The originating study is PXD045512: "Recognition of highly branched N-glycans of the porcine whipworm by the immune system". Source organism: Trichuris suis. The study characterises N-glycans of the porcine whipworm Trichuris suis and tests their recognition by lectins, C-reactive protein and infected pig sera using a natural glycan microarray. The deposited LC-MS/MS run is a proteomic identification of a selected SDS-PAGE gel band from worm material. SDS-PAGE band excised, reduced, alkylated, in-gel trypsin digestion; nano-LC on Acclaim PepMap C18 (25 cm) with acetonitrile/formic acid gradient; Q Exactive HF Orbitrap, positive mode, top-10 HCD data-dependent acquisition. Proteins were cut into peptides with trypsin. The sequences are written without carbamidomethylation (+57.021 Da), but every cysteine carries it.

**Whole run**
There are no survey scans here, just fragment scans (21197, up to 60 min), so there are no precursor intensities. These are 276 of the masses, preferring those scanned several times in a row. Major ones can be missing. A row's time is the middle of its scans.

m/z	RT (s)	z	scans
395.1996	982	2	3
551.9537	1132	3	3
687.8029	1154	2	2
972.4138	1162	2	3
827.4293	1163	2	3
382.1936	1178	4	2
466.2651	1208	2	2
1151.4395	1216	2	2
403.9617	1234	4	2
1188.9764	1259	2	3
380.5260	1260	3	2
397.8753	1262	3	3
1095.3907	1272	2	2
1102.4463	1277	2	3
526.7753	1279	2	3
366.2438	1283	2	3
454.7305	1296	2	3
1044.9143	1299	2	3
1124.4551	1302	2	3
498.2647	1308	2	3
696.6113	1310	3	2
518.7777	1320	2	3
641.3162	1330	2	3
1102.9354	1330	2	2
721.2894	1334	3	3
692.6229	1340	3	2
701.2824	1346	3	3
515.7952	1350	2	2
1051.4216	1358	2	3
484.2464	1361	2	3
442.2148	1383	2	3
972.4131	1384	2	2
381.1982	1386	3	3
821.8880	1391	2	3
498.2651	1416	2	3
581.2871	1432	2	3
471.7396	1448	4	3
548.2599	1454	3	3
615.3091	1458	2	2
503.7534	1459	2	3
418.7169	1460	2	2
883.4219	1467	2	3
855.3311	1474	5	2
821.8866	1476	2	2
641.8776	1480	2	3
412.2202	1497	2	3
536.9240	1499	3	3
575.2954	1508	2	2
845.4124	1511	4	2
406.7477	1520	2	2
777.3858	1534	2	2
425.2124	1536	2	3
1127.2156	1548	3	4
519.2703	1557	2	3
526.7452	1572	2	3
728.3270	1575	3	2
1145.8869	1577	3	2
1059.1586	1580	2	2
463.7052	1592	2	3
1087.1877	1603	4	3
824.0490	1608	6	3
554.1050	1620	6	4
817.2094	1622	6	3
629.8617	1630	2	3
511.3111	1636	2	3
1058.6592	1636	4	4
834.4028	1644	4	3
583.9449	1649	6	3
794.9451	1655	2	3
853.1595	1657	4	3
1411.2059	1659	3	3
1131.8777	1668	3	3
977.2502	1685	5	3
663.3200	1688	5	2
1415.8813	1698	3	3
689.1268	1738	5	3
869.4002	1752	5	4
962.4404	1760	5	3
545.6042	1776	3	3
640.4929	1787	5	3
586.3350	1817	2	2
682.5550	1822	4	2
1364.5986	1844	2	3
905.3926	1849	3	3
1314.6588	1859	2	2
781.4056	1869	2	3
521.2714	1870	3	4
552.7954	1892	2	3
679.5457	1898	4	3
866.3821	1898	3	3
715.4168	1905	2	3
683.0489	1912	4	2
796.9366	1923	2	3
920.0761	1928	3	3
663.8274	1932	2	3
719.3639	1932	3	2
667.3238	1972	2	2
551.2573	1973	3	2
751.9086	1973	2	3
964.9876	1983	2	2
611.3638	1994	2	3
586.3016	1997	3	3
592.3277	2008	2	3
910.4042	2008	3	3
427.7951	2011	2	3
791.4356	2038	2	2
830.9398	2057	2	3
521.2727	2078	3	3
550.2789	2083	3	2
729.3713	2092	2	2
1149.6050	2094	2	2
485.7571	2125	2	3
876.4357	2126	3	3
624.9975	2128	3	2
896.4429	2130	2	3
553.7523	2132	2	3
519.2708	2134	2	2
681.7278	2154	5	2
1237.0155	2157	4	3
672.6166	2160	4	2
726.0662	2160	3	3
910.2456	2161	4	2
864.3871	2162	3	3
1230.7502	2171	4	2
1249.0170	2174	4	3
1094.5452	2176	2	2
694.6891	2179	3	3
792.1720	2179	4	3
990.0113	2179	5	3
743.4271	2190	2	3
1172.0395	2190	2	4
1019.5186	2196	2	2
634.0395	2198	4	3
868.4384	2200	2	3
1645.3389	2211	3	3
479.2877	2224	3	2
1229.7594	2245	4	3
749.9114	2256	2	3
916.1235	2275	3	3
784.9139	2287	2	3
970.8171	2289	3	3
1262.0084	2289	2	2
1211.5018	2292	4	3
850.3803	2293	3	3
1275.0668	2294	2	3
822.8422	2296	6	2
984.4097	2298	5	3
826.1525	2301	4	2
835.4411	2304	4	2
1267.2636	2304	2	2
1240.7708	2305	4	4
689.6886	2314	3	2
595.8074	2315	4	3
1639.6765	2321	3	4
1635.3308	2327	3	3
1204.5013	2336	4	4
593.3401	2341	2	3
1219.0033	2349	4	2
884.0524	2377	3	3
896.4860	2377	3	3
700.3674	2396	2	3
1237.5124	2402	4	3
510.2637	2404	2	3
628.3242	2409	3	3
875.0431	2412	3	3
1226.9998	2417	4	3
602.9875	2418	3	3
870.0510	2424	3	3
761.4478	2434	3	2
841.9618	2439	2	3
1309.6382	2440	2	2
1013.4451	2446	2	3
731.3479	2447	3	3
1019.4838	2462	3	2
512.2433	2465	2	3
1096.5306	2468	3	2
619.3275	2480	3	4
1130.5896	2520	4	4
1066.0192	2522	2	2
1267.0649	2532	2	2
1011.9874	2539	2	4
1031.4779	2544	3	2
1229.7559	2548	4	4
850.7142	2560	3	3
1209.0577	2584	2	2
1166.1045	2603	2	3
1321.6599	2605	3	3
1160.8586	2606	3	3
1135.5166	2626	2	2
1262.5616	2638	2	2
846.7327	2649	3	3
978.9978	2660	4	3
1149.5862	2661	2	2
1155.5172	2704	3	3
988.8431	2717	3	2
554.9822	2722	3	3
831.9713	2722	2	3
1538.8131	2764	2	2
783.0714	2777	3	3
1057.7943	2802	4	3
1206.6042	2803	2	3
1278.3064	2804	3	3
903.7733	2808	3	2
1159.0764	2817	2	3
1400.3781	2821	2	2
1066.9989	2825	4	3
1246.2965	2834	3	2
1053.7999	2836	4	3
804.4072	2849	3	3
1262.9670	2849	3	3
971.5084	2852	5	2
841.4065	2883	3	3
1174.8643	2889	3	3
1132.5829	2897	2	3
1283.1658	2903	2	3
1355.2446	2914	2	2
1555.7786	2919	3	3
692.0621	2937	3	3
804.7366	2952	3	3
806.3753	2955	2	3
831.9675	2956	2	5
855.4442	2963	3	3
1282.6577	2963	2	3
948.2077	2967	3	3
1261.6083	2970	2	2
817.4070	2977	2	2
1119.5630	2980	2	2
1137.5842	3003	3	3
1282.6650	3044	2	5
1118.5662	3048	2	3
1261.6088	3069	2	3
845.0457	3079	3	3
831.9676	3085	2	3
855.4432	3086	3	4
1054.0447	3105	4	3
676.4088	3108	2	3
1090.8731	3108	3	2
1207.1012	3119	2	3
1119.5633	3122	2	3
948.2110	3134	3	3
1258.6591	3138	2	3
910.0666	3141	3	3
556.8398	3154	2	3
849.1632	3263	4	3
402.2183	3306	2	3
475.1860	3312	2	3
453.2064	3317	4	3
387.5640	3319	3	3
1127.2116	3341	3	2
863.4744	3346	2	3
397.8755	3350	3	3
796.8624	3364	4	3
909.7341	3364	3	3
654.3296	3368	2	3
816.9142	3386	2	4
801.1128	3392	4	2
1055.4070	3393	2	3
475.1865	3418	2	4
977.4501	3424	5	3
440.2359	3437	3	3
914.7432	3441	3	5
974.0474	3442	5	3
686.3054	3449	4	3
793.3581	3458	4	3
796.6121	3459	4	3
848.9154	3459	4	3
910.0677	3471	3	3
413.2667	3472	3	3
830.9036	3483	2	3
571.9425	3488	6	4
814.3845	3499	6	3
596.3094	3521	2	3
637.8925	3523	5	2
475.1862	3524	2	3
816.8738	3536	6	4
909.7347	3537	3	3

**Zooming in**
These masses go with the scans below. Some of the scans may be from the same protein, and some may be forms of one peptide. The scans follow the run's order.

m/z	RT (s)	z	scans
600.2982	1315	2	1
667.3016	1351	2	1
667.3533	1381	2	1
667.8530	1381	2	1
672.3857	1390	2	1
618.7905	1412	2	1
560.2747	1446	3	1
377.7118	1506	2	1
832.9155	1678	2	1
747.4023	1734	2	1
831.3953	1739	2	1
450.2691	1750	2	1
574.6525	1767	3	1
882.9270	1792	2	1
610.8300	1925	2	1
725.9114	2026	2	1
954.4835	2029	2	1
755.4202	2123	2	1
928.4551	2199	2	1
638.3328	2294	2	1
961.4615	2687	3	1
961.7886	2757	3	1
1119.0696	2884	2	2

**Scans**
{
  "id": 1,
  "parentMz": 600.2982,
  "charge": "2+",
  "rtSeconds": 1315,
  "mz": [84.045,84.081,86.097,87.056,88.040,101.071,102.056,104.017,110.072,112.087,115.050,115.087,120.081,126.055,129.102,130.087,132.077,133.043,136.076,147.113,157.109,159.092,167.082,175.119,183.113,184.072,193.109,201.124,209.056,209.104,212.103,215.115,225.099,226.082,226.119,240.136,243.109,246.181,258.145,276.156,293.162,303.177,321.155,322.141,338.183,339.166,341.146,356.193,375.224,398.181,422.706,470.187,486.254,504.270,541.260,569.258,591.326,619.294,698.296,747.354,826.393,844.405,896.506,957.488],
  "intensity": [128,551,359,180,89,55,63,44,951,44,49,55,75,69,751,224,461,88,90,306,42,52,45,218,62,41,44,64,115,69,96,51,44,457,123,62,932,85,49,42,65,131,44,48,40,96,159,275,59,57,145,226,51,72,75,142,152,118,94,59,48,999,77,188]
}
Peak assignments: y1 147.113, y2 276.156, y3 375.224, y4 504.270, y5 619.294, y6 747.354, y7 844.405, y7++ 422.706, y8 957.488, b2 243.109, b3 356.193, y1-H2O 129.102, y1-NH3 130.087, y2-H2O 258.145, y4-H2O 486.254, y7-H2O 826.393, b2-H2O 225.099, b2-NH3 226.082, b3-H2O 338.183, b3-NH3 339.166, a1 87.056, a2 215.115, internal PQ 226.119, internal PQD 341.146, internal PQDE 470.187, internal PQDEV 569.258, internal PQDEVE 698.296, immonium E-H2O 84.045, immonium K-NH3 84.081, immonium L/I 86.097, immonium D 88.040, immonium Q 101.071, immonium E 102.056
Candidates:
* NQLPQDEVEK | confident
Protein: Chaperone protein DnaK (M513_03661, A0A085MDM5)

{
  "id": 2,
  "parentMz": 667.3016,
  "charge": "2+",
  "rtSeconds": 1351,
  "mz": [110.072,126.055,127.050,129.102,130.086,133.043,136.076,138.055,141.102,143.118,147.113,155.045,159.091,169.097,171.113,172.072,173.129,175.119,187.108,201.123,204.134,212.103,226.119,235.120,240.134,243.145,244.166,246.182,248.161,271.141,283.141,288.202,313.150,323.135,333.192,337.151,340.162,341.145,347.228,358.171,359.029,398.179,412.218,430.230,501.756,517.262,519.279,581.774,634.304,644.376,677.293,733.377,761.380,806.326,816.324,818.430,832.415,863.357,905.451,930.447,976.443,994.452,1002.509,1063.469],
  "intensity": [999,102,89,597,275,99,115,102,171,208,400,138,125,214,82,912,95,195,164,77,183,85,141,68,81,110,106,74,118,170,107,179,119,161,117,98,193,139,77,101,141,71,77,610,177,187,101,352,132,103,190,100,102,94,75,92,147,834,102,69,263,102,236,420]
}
Peak assignments: y1 147.113, y2 204.134, y4 430.230, y5 517.262, y6 677.293, y8 863.357, y9 976.443, y10 1063.469, y11++ 581.774, b2 172.072, b3 271.141, b4 358.171, y1-H2O 129.102, y1-NH3 130.086, y2-NH3 187.108, y4-H2O 412.218, b2-NH3 155.045, b4-H2O 340.162, b4-NH3 341.145, a3 243.145, internal IG-CO 143.118, internal IG 171.113, internal SI-CO 173.129, internal SI 201.123, immonium C(cam) 133.043
Candidates:
* GNVSIGECSPEGK | fairly confident
Protein: Intermediate filament tail domain protein (M513_03707, A0A085NGU4)

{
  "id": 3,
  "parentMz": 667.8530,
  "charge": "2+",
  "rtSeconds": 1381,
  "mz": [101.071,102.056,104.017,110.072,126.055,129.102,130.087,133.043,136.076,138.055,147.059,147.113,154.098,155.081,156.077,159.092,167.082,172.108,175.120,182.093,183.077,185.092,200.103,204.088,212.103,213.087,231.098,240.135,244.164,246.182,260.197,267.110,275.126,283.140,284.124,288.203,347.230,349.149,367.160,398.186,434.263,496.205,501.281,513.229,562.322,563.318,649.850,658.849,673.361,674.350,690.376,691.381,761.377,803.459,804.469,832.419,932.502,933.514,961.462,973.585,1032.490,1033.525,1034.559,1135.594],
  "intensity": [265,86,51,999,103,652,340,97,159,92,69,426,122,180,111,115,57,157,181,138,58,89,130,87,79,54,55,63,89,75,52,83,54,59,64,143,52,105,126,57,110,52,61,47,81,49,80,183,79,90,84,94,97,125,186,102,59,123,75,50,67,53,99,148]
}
Peak assignments: y1 147.113, y2 260.197, y3 347.230, y4 434.263, y5 562.322, y6 690.376, y7 803.459, y8 932.502, b2 200.103, y1-H2O 129.102, y1-NH3 130.087, y6-NH3 673.361, b2-H2O 182.093, b2-NH3 183.077, b3-H2O 283.140, b3-NH3 284.124, b5-H2O 513.229, a1 101.071, a2 172.108, prec-NH3++ 658.849, immonium E 102.056, y6 isotope 691.381, y7 isotope 804.469
Candidates:
* QATTELQQSSLK isolated at M+1 | confident
Protein: Chaperone protein DnaK (M513_03661, A0A085MDM5)

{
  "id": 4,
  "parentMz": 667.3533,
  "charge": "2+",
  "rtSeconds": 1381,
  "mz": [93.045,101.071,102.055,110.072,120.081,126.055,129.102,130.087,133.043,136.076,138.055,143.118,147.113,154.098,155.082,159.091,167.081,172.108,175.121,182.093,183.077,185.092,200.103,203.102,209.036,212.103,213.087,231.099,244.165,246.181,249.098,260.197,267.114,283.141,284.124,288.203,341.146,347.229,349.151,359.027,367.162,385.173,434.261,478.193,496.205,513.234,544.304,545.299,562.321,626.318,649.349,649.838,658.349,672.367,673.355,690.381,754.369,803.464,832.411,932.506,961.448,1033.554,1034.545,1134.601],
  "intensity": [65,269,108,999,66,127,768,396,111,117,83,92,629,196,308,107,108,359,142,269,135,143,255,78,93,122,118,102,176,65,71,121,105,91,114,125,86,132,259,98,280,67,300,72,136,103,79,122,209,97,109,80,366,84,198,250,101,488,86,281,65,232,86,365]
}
Peak assignments: y1 147.113, y2 260.197, y3 347.229, y4 434.261, y5 562.321, y6 690.381, y7 803.464, y8 932.506, y9 1033.554, y10 1134.601, b2 200.103, y1-H2O 129.102, y1-NH3 130.087, y5-NH3 545.299, y6-H2O 672.367, y6-NH3 673.355, b2-H2O 182.093, b2-NH3 183.077, b3-H2O 283.141, b3-NH3 284.124, b4-NH3 385.173, b5-H2O 513.234, b6-H2O 626.318, b7-H2O 754.369, a1 101.071, a2 172.108, prec-H2O++ 658.349, internal TT-H2O 185.092, internal TT 203.102, internal TE-H2O 213.087, internal TE 231.099, immonium E 102.055
Candidates:
* QATTELQQSSLK | confident
Protein: Chaperone protein DnaK (M513_03661, A0A085MDM5)

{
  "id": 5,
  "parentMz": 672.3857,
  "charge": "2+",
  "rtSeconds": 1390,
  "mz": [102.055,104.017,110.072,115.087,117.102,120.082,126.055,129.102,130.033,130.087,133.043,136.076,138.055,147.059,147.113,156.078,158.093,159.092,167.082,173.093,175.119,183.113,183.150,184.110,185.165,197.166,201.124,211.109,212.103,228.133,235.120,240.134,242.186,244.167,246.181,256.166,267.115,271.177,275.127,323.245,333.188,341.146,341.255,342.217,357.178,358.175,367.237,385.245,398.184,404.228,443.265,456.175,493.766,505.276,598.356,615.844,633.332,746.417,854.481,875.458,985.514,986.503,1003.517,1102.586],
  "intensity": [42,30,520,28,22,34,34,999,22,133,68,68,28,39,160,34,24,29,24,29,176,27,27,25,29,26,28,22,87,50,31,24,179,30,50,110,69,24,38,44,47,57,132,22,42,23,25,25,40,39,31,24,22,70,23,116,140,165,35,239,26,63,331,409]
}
Peak assignments: y1 175.119, y3 333.188, y4 404.228, y5 505.276, y6 633.332, y7 746.417, y8 875.458, y9 1003.517, y10 1102.586, y11++ 615.844, b2 242.186, b3 341.255, b5 598.356, y1-NH3 158.093, y9-H2O 985.514, b3-H2O 323.245, internal VQE 357.178, immonium E 102.055
Candidates:
* LKVQEIQTASAR | confident
Protein: Intermediate filament tail domain protein (M513_03707, A0A085NGU4)

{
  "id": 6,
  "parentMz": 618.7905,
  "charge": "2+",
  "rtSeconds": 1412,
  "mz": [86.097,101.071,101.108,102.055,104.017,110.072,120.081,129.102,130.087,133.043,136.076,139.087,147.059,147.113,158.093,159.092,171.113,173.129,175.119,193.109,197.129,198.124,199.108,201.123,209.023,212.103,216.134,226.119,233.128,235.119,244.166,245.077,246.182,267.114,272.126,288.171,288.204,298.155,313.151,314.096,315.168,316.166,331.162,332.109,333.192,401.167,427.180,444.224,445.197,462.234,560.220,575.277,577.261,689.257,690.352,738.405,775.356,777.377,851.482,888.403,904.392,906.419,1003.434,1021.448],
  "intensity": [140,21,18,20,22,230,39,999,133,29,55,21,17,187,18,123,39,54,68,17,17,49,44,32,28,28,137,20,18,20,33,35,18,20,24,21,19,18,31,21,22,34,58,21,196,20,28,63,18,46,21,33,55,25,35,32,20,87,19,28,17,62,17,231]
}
Peak assignments: y1 147.113, y2 333.192, y3 462.234, y4 577.261, y5 690.352, y6 777.377, y7 906.419, y8 1021.448, y9++ 575.277, b2 216.134, b3 331.162, b7 775.356, b8 904.392, y1-H2O 129.102, y1-NH3 130.087, y2-NH3 316.166, y3-H2O 444.224, y7-H2O 888.403, y7-NH3++ 445.197, y8-H2O 1003.434, b2-H2O 198.124, b2-NH3 199.108, b3-H2O 313.151, internal SL-CO 173.129, internal SL 201.123, internal DE 245.077, internal DES-H2O 314.096, internal DES 332.109, immonium L/I 86.097, immonium K 101.108, immonium E 102.055, immonium W 159.092
Candidates:
* SKDESLDEWK | confident
Protein: Intermediate filament tail domain protein (M513_03707, A0A085NGU4)

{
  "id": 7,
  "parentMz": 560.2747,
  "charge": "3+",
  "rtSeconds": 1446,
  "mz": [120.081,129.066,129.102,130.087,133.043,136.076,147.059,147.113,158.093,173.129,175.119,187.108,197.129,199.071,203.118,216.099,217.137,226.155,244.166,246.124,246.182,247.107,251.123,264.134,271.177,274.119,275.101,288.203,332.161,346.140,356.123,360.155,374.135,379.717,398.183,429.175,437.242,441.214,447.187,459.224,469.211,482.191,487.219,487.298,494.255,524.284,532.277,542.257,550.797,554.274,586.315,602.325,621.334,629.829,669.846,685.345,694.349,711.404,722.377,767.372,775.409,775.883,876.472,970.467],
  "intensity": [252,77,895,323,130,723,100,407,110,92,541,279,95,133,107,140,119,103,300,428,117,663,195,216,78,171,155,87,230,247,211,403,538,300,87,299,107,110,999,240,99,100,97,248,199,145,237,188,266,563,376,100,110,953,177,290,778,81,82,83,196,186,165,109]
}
Peak assignments: y1 175.119, y2 288.203, y4 487.298, y5 602.325, y6++ 379.717, y8++ 494.255, y9++ 550.797, y10++ 586.315, y11++ 629.829, y12++ 694.349, y13++ 775.883, y1-NH3 158.093, y2-NH3 271.177, y8-NH3 970.467, y12-H2O++ 685.345, y13-NH3++ 767.372, b2-H2O 274.119, b2-NH3 275.101, a2 264.134, prec-H2O+++ 554.274, immonium Y 136.076
Candidates:
* QYESALNDRDAQIR | confident
Protein: Intermediate filament tail domain protein (M513_03707, A0A085NGU4)

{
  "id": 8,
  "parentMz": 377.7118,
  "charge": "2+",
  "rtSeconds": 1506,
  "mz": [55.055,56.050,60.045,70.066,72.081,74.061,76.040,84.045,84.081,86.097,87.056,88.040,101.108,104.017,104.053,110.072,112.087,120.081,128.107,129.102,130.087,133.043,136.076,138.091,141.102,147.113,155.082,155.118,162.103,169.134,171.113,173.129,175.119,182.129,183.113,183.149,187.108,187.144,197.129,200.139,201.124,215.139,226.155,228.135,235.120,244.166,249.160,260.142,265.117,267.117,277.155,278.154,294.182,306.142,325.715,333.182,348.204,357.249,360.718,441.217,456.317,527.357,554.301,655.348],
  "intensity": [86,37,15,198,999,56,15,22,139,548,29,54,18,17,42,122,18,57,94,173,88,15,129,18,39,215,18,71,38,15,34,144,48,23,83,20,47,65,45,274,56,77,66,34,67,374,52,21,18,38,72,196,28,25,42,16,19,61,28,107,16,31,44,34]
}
Peak assignments: no ion series assigned
Candidates: none found

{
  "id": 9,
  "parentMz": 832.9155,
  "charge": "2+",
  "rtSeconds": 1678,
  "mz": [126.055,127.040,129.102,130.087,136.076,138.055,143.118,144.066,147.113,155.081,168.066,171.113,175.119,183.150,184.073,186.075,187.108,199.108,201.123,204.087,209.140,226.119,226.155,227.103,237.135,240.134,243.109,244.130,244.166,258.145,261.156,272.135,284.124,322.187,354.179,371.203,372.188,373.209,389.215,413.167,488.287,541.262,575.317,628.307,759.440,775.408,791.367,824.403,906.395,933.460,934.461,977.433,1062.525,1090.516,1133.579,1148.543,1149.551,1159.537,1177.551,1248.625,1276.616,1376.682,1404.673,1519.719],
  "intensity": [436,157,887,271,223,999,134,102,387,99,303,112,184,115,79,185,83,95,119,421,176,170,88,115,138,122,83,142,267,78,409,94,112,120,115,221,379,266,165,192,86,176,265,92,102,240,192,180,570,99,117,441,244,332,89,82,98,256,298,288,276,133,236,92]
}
Peak assignments: y1 147.113, y2 261.156, y3 389.215, y4 488.287, y5 575.317, y7 759.440, y13++ 775.408, b5 628.307, b6 791.367, b7 906.395, b8 977.433, b9 1090.516, b10 1177.551, b11 1276.616, b12 1404.673, y1-H2O 129.102, y1-NH3 130.087, y2-NH3 244.130, y3-H2O 371.203, y3-NH3 372.188, y10-H2O 1148.543, y10-NH3 1149.551, b10-H2O 1159.537, a2 201.123, a9 1062.525, a11 1248.625, a12 1376.682, prec-NH3++ 824.403, internal SV 187.108, internal QN 243.109, immonium Y 136.076
Candidates:
* DIRNEYDAISVQNK | confident
Protein: Intermediate filament tail domain protein (M513_03707, A0A085NGU4)

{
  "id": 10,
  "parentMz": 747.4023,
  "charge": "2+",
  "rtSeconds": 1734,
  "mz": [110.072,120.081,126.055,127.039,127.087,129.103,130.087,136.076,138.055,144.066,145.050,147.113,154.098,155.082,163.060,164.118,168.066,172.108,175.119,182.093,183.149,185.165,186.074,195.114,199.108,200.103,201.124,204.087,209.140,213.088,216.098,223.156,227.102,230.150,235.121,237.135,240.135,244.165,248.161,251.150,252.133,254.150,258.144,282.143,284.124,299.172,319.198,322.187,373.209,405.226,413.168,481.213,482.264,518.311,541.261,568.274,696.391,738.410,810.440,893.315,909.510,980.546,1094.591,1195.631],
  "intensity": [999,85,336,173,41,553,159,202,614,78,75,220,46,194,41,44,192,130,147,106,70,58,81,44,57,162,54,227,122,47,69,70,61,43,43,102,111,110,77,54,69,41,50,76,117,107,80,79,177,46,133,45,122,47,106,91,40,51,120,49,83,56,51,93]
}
Peak assignments: y1 147.113, y2 248.161, y3 319.198, y4 482.264, y6 696.391, y7 810.440, y8 909.510, y9 980.546, y10 1094.591, y11 1195.631, b2 200.103, b3 299.172, y1-H2O 129.103, y1-NH3 130.087, y2-H2O 230.150, b2-H2O 182.093, b3-NH3 282.143, b6-NH3 568.274, a2 172.108, prec-H2O++ 738.410, immonium Y 136.076
Candidates:
* QAVTNAVNTLYATK | confident
Protein: Chaperone protein DnaK (M513_03661, A0A085MDM5)

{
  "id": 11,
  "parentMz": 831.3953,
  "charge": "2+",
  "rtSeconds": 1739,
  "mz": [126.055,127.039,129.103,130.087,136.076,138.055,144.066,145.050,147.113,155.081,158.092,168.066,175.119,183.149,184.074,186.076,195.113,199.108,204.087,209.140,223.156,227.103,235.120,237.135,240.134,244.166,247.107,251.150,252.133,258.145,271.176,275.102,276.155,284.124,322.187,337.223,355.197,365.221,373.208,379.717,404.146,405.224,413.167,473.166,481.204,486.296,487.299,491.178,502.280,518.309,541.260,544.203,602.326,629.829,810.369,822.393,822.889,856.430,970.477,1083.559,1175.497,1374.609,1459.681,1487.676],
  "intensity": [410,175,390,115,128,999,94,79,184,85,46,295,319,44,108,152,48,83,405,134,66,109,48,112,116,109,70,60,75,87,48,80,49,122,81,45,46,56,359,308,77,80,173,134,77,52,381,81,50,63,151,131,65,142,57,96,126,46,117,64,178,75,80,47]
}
Relative to scan 7, the neutral mass is about 17.03 Da lighter. The peaks in common include scan 7's y1, y4, y5 and y11++.
Peak assignments: y1 175.119, y4 487.299, y5 602.326, y11++ 629.829, b2 275.102, b3 404.146, b4 491.178, b10 1175.497, b13 1487.676, y1-NH3 158.092, y2-NH3 271.176, y7-NH3 856.430, y8-NH3 970.477, y9-NH3 1083.559, b4-H2O 473.166, b5-H2O 544.203, a2 247.107, a13 1459.681, prec-H2O++ 822.393, prec-NH3++ 822.889, immonium Y 136.076
Candidates:
* [Gln->pyro-Glu]-QYESALNDRDAQIR | confident
Protein: Intermediate filament tail domain protein (M513_03707, A0A085NGU4)

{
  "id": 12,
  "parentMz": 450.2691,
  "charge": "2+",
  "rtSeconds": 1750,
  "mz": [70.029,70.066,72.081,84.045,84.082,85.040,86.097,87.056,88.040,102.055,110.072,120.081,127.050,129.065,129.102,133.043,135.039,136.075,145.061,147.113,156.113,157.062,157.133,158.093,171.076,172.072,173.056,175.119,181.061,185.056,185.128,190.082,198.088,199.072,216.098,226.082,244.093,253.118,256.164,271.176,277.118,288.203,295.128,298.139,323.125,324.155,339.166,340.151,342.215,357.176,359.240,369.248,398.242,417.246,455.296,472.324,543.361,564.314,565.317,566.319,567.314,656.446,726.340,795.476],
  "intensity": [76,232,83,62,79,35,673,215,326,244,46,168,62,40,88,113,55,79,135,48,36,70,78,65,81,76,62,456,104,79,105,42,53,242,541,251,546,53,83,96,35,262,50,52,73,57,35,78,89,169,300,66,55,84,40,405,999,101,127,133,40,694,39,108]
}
Peak assignments: y1 175.119, y2 288.203, y3 359.240, y4 472.324, y5 543.361, y6 656.446, b2 244.093, b3 357.176, y1-NH3 158.093, y2-NH3 271.176, y3-NH3 342.215, y4-NH3 455.296, b2-H2O 226.082, b3-H2O 339.166, b3-NH3 340.151, a1 87.056, a2 216.098, internal LA-CO 157.133, internal LA 185.128, internal ALA 256.164, internal LALA 369.248, immonium E-H2O 84.045, immonium L/I 86.097, immonium E 102.055
Candidates:
* NELALAIR | confident
Protein: Intermediate filament tail domain protein (M513_03707, A0A085NGU4)

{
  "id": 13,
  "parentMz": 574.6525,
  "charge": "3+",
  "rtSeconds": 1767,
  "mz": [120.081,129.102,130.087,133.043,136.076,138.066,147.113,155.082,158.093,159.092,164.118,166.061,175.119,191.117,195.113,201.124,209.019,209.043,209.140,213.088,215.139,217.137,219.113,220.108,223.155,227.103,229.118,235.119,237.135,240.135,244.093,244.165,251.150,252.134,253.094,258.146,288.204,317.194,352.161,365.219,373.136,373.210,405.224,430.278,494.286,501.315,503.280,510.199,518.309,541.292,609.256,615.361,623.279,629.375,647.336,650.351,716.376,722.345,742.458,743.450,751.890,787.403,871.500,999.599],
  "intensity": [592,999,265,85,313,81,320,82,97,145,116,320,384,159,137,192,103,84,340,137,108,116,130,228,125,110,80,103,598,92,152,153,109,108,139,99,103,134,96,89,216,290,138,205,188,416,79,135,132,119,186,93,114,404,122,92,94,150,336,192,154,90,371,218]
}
Peak assignments: y1 175.119, y3 317.194, y4 430.278, y5 501.315, y6 629.375, y7 742.458, y8 871.500, y9 999.599, y14+++ 541.292, b2 237.135, b3 352.161, b6 722.345, y1-NH3 158.093, a2 209.140, internal DQE 373.136, internal HDQE 510.199
Candidates:
* VHDQEIKELQALAAR isolated at M+1 | confident
Protein: Intermediate filament tail domain protein (M513_03707, A0A085NGU4)

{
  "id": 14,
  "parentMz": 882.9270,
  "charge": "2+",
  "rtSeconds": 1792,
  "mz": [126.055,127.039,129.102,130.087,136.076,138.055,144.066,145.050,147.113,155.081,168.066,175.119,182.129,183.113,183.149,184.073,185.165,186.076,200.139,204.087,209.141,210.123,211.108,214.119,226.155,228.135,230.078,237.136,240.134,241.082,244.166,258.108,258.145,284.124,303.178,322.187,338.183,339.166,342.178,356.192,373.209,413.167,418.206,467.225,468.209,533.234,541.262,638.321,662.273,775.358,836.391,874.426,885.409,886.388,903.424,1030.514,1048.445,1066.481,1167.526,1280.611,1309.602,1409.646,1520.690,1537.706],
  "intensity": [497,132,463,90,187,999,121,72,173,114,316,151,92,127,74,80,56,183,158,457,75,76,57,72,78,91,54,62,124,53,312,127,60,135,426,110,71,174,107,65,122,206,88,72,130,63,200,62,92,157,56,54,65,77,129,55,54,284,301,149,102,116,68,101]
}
Peak assignments: y1 175.119, y2 303.178, y3 418.206, y4 533.234, y5 662.273, y6 775.358, y7 903.424, y8 1066.481, y9 1167.526, y10 1280.611, y11 1409.646, y12 1537.706, b2 228.135, b3 356.192, y7-H2O 885.409, y7-NH3 886.388, y12-NH3 1520.690, b2-H2O 210.123, b2-NH3 211.108, b3-H2O 338.183, b3-NH3 339.166, b4-H2O 467.225, b4-NH3 468.209, a2 200.139, immonium Y 136.076
Candidates:
* QVQELTYQLEDDQR | confident
Protein: Intermediate filament tail domain protein (M513_03707, A0A085NGU4)

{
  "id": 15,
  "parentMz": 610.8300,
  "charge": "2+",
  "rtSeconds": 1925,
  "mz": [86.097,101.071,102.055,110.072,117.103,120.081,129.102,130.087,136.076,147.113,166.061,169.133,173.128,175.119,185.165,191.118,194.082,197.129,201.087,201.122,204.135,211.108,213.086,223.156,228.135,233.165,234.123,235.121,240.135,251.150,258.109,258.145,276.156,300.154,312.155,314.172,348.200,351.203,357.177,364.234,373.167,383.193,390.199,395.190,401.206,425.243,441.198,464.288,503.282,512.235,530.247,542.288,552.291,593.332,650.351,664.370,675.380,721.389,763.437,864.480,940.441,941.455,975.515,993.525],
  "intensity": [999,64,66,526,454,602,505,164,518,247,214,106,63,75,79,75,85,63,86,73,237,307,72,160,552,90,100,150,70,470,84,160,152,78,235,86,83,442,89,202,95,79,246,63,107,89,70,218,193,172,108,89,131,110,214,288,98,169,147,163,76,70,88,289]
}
Peak assignments: y1 147.113, y2 204.135, y3 351.203, y4 464.288, y5 593.332, y6 664.370, y7 763.437, y8 864.480, y9 993.525, b2 228.135, b3 357.177, y1-H2O 129.102, y1-NH3 130.087, y9-H2O 975.515, y10-H2O++ 552.291, b2-NH3 211.108, b4-NH3 441.198, internal TV-CO 173.128, internal AE 201.087, internal TV 201.122, internal QE 258.109, internal VAE 300.154, internal AEI 314.172, internal ETVA 401.206, immonium L/I 86.097, immonium Q 101.071, immonium E 102.055, immonium F 120.081
Candidates:
* VQETVAEIFGK | confident
Protein: Chaperone protein DnaK (M513_03661, A0A085MDM5)

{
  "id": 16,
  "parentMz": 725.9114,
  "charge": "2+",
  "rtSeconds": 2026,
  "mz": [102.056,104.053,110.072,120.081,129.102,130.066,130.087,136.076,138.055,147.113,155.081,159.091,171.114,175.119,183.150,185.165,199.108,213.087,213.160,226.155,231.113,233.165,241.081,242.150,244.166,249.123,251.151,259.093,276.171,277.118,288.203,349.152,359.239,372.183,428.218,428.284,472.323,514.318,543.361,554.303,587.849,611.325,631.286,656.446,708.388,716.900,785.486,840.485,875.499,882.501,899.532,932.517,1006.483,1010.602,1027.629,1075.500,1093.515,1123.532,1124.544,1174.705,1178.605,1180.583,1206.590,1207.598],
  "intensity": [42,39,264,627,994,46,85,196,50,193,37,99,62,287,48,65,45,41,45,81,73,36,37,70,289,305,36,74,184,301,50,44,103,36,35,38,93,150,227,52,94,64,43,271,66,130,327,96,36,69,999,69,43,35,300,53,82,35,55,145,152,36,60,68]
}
Relative to scan 12, this peptide measures about 551.28 Da heavier. The peaks in common include scan 12's y1, y2, y3, y4, y5 and y6.
Peak assignments: y1 175.119, y2 288.203, y3 359.239, y4 472.323, y5 543.361, y6 656.446, y7 785.486, y8 899.532, y9 1027.629, y9++ 514.318, y10 1174.705, y10++ 587.849, b2 277.118, y8-NH3 882.501, y9-NH3 1010.602, a1 102.056, a2 249.123, prec-H2O++ 716.900, internal FK 276.171, immonium F 120.081
Candidates:
* EFFKNELALAIR | fairly confident
Protein: Intermediate filament tail domain protein (M513_03707, A0A085NGU4)

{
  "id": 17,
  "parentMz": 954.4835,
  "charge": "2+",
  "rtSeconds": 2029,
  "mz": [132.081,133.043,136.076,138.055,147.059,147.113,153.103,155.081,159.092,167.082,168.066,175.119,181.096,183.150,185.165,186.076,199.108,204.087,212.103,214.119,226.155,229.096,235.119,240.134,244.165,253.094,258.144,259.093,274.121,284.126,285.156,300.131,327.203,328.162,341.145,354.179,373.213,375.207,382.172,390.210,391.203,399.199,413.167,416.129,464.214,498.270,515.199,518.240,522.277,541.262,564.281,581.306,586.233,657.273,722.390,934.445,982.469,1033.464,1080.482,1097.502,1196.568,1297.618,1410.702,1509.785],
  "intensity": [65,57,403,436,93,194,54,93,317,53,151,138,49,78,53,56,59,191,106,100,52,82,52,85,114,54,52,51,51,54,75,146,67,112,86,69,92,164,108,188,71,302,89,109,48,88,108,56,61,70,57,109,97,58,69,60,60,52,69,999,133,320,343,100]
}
Peak assignments: y1 175.119, y3 390.210, y9 1097.502, y10 1196.568, y11 1297.618, y12 1410.702, y13 1509.785, b2 214.119, b3 328.162, b4 399.199, b5 498.270, y9-NH3 1080.482, b4-NH3 382.172, internal NAV 285.156, internal NNA 300.131, immonium Y 136.076
Candidates:
* VNNAVITVPAYFNDSQR | confident
Protein: Chaperone protein DnaK (M513_03661, A0A085MDM5)

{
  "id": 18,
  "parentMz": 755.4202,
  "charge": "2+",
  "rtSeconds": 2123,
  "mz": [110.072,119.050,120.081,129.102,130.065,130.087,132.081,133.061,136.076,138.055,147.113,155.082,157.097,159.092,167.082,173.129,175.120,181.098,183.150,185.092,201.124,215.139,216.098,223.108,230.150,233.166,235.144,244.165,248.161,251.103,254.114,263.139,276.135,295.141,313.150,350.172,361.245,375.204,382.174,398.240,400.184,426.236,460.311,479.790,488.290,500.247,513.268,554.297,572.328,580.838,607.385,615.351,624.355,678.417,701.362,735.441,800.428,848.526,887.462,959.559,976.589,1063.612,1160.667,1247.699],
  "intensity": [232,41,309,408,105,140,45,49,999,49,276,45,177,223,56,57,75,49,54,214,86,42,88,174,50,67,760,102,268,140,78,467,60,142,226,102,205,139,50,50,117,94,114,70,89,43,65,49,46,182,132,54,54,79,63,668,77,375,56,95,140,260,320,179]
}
Peak assignments: y1 147.113, y2 248.161, y3 361.245, y4 460.311, y5 607.385, y6 678.417, y7 735.441, y8 848.526, y9 976.589, y10 1063.612, y11 1160.667, y11++ 580.838, y12 1247.699, y12++ 624.355, b2 263.139, b3 350.172, y1-H2O 129.102, y1-NH3 130.087, y2-H2O 230.150, y9-NH3 959.559, y9-H2O++ 479.790, y11-NH3++ 572.328, y12-H2O++ 615.351, a2 235.144, internal SP-CO 157.097, internal SP-H2O 167.082, internal SP 185.092, internal LT 215.139, internal SQ 216.098, internal YS-CO 223.108, internal YS 251.103, internal GAF 276.135, internal PSQ-H2O 295.141, internal PSQ 313.150, internal GAFV 375.204, internal SPSQ 400.184, internal PSQI 426.236, internal PSQIGA 554.297, immonium F 120.081, immonium Y 136.076
Candidates:
* VYSPSQIGAFVLTK | confident
Protein: Chaperone protein DnaK (M513_03661, A0A085MDM5)

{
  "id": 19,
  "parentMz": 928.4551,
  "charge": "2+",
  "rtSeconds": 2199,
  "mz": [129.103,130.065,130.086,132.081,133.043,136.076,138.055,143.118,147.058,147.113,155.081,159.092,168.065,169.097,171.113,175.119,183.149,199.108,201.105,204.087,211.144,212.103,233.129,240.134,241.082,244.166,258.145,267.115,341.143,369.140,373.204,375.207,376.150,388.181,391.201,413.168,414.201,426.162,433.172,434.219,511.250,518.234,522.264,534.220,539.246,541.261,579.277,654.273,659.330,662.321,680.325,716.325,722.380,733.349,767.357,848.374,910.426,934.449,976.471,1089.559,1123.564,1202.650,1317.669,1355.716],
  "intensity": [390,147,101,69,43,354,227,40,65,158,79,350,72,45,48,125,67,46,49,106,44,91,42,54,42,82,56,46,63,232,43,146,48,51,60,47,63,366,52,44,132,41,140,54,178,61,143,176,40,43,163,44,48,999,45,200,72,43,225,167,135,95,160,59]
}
Peak assignments: y1 175.119, y3 434.219, y6 733.349, y7 848.374, y8 976.471, y9 1089.559, y10 1202.650, y11 1317.669, y11++ 659.330, b2 241.082, b3 369.140, b4 426.162, b5 539.246, b6 654.273, b7 767.357, b10 1123.564, y6-NH3 716.325, a3 341.143, a5 511.250, internal GI-CO 143.118, internal GI 171.113, internal QGID 414.201
Candidates:
* [Gln->pyro-Glu]-QEQGIDLLKDPMAMQR | confident
Protein: Chaperone protein DnaK (M513_03661, A0A085MDM5)

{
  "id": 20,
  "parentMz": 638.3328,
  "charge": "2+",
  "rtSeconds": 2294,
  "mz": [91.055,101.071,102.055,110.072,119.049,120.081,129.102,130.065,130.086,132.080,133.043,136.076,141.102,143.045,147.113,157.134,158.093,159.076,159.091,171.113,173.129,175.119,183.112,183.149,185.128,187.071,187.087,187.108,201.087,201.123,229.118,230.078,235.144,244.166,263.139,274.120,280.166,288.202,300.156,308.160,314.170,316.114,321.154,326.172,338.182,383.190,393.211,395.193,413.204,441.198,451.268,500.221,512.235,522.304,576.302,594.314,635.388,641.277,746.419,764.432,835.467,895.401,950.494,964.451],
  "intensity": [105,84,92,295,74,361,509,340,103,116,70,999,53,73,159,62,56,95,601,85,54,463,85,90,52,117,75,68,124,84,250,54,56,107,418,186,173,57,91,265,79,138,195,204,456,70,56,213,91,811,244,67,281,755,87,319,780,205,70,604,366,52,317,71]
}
Peak assignments: y1 175.119, y2 338.182, y3 451.268, y4 522.304, y5 635.388, y6 764.432, y7 835.467, y8 950.494, b3 326.172, b4 441.198, b5 512.235, b6 641.277, y1-NH3 158.093, y2-NH3 321.154, y6-H2O 746.419, b3-H2O 308.160, a4 413.204, internal IA-CO 157.134, internal DA-CO 159.076, internal IA 185.128, internal DA 187.071, internal AE 201.087, internal LD-CO 201.123, internal LD 229.118, internal LDA 300.156, internal AEI 314.170, internal DAE 316.114, immonium Q 101.071, immonium E 102.055, immonium Y 136.076
Candidates:
* [Gln->pyro-Glu]-QTLDAEIAIYR | confident
Protein: Intermediate filament tail domain protein (M513_03707, A0A085NGU4)

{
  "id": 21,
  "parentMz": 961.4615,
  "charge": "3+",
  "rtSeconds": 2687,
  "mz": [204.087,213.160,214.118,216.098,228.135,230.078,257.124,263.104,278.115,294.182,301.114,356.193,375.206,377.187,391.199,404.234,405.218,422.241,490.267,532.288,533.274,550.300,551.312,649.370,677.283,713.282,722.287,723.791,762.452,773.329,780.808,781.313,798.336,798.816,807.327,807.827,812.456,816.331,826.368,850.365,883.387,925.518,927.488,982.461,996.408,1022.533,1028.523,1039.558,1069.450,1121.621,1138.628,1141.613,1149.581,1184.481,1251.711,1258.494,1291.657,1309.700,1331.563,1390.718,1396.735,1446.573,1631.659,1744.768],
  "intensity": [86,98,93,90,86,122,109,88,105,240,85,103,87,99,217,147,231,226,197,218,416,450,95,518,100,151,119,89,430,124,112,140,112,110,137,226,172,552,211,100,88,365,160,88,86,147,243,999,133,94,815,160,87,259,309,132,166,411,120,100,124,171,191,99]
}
Peak assignments: y2 294.182, y3 422.241, y4 550.300, y5 649.370, y6 762.452, y7 925.518, y8 1039.558, y9 1138.628, y10 1251.711, b7 713.282, b8 826.368, b9 883.387, b11 1069.450, b12 1184.481, b13 1331.563, b14 1446.573, b14++ 723.791, b15++ 780.808, b16 1631.659, b16++ 816.331, b17 1744.768, y3-NH3 405.218, y4-H2O 532.288, y4-NH3 533.274, y8-NH3 1022.533, b16-H2O++ 807.327, b16-NH3++ 807.827, internal LV 213.160, internal VN 214.118, internal TN 216.098, internal VQ 228.135, internal DN 230.078, internal QQ 257.124, internal DF 263.104, internal NY 278.115, internal DNA 301.114, internal VQQ 356.193, internal NYL 391.199, internal LVNY 490.267, b15++ isotope 781.313
Candidates:
* STNGDTHLGGEDFDNALVNYLVQQFK | confident
Protein: Chaperone protein DnaK (M513_03661, A0A085MDM5)

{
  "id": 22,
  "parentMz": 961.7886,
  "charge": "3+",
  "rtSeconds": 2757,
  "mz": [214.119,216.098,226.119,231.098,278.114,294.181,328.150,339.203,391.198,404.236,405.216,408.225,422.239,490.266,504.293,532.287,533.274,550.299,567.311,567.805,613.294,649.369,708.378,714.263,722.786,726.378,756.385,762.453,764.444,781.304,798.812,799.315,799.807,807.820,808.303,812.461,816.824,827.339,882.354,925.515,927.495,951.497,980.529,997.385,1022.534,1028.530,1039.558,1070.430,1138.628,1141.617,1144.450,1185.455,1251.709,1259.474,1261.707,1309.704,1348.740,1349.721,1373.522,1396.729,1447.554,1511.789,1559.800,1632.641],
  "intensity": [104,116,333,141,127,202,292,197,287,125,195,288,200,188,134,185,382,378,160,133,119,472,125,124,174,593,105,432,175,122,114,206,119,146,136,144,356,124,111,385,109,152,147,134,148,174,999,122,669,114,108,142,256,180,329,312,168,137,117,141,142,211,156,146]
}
Relative to scan 21, this peptide measures about 0.98 Da heavier. Recurring here: that scan's y3, y4, y5, y6, y7, y8, y9 and y10. Moved by the same mass, divided by the ion's charge: that scan's b7 to 714.263, b11 to 1070.430, b12 to 1185.455, b14 to 1447.554, b15++ to 781.304.
Peak assignments: y2 294.181, y3 422.239, y4 550.299, y5 649.369, y6 762.453, y7 925.515, y8 1039.558, y9 1138.628, y10 1251.709, b7 714.263, b11 1070.430, b12 1185.455, b14 1447.554, b15++ 781.304, b16 1632.641, b16++ 816.824, y3-NH3 405.216, y4-H2O 532.287, y4-NH3 533.274, y8-NH3 1022.534, b16-H2O++ 807.820, b16-NH3++ 808.303, internal VN 214.119, internal NY 278.114, internal NYL 391.198, internal LVNY 490.266
Candidates:
* STN[Deamidated]GDTHLGGEDFDNALVNYLVQQFK | fairly confident
Protein: Chaperone protein DnaK (M513_03661, A0A085MDM5)

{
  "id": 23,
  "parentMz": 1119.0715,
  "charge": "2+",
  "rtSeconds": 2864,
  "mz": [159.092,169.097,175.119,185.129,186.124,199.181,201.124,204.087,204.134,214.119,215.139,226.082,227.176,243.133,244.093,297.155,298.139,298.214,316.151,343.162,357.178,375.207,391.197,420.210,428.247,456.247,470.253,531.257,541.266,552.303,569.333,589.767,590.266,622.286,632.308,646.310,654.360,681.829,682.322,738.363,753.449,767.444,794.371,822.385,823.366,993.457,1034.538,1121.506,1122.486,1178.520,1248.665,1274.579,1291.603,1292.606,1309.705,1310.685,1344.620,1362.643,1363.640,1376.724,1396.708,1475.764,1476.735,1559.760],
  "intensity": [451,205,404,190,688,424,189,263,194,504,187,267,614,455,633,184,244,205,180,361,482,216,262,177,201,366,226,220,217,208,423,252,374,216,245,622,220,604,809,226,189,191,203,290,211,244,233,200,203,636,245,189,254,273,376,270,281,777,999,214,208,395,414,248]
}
Peak assignments: b4 391.197, b8 822.385, b11 993.457, b12 1121.506, b13 1178.520, b14 1291.603, b15 1362.643, b6-H2O 531.257, b14-NH3 1274.579, b15-H2O 1344.620, b14 isotope 1292.606, b15 isotope 1363.640
Candidates:
* YGIGSACIGGGQGIAILLENVSS isolated at M+1 | fairly confident
Protein: Acetyl-CoA C-acetyltransferase (M513_10372, A0A085NEL3)

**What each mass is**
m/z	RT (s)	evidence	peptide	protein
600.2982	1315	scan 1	NQLPQDEVEK	Chaperone protein DnaK (A0A085MDM5)
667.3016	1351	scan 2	GNVSIGECSPEGK	Intermediate filament tail domain protein (A0A085NGU4)
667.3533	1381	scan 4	QATTELQQSSLK	Chaperone protein DnaK (A0A085MDM5)
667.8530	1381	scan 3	QATTELQQSSLK isolated at M+1	Chaperone protein DnaK (A0A085MDM5)
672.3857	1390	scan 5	LKVQEIQTASAR	Intermediate filament tail domain protein (A0A085NGU4)
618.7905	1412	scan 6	SKDESLDEWK	Intermediate filament tail domain protein (A0A085NGU4)
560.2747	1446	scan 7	QYESALNDRDAQIR	Intermediate filament tail domain protein (A0A085NGU4)
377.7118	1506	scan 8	not assigned	-
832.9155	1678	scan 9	DIRNEYDAISVQNK	Intermediate filament tail domain protein (A0A085NGU4)
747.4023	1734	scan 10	QAVTNAVNTLYATK	Chaperone protein DnaK (A0A085MDM5)
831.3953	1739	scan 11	[Gln->pyro-Glu]-QYESALNDRDAQIR	Intermediate filament tail domain protein (A0A085NGU4)
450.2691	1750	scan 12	NELALAIR	Intermediate filament tail domain protein (A0A085NGU4)
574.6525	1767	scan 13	VHDQEIKELQALAAR isolated at M+1	Intermediate filament tail domain protein (A0A085NGU4)
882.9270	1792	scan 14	QVQELTYQLEDDQR	Intermediate filament tail domain protein (A0A085NGU4)
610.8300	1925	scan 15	VQETVAEIFGK	Chaperone protein DnaK (A0A085MDM5)
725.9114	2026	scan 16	EFFKNELALAIR	Intermediate filament tail domain protein (A0A085NGU4)
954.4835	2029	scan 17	VNNAVITVPAYFNDSQR	Chaperone protein DnaK (A0A085MDM5)
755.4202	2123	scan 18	VYSPSQIGAFVLTK	Chaperone protein DnaK (A0A085MDM5)
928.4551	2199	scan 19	[Gln->pyro-Glu]-QEQGIDLLKDPMAMQR	Chaperone protein DnaK (A0A085MDM5)
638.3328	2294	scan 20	[Gln->pyro-Glu]-QTLDAEIAIYR	Intermediate filament tail domain protein (A0A085NGU4)
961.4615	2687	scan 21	STNGDTHLGGEDFDNALVNYLVQQFK	Chaperone protein DnaK (A0A085MDM5)
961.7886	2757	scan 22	STN[Deamidated]GDTHLGGEDFDNALVNYLVQQFK	Chaperone protein DnaK (A0A085MDM5)
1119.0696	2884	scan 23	YGIGSACIGGGQGIAILLENVSS isolated at M+1	Acetyl-CoA C-acetyltransferase (A0A085NEL3)

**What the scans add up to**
- Scans 1, 3, 4, 10, 15, 17, 18, 19, 21 and 22: 8 peptides of Chaperone protein DnaK (M513_03661, A0A085MDM5). These scans cover residues 97-110, 149-162, 175-191, 255-296, 384-394, 590-599 and 624-635 of its 666 residues.
- Scans 2, 5, 6, 7, 9, 11, 12, 13, 14, 16 and 20: 10 peptides of Intermediate filament tail domain protein (M513_03707, A0A085NGU4). These scans cover residues 288-302, 310-335, 344-355, 394-421, 442-452, 540-552 and 562-571 of its 655 residues.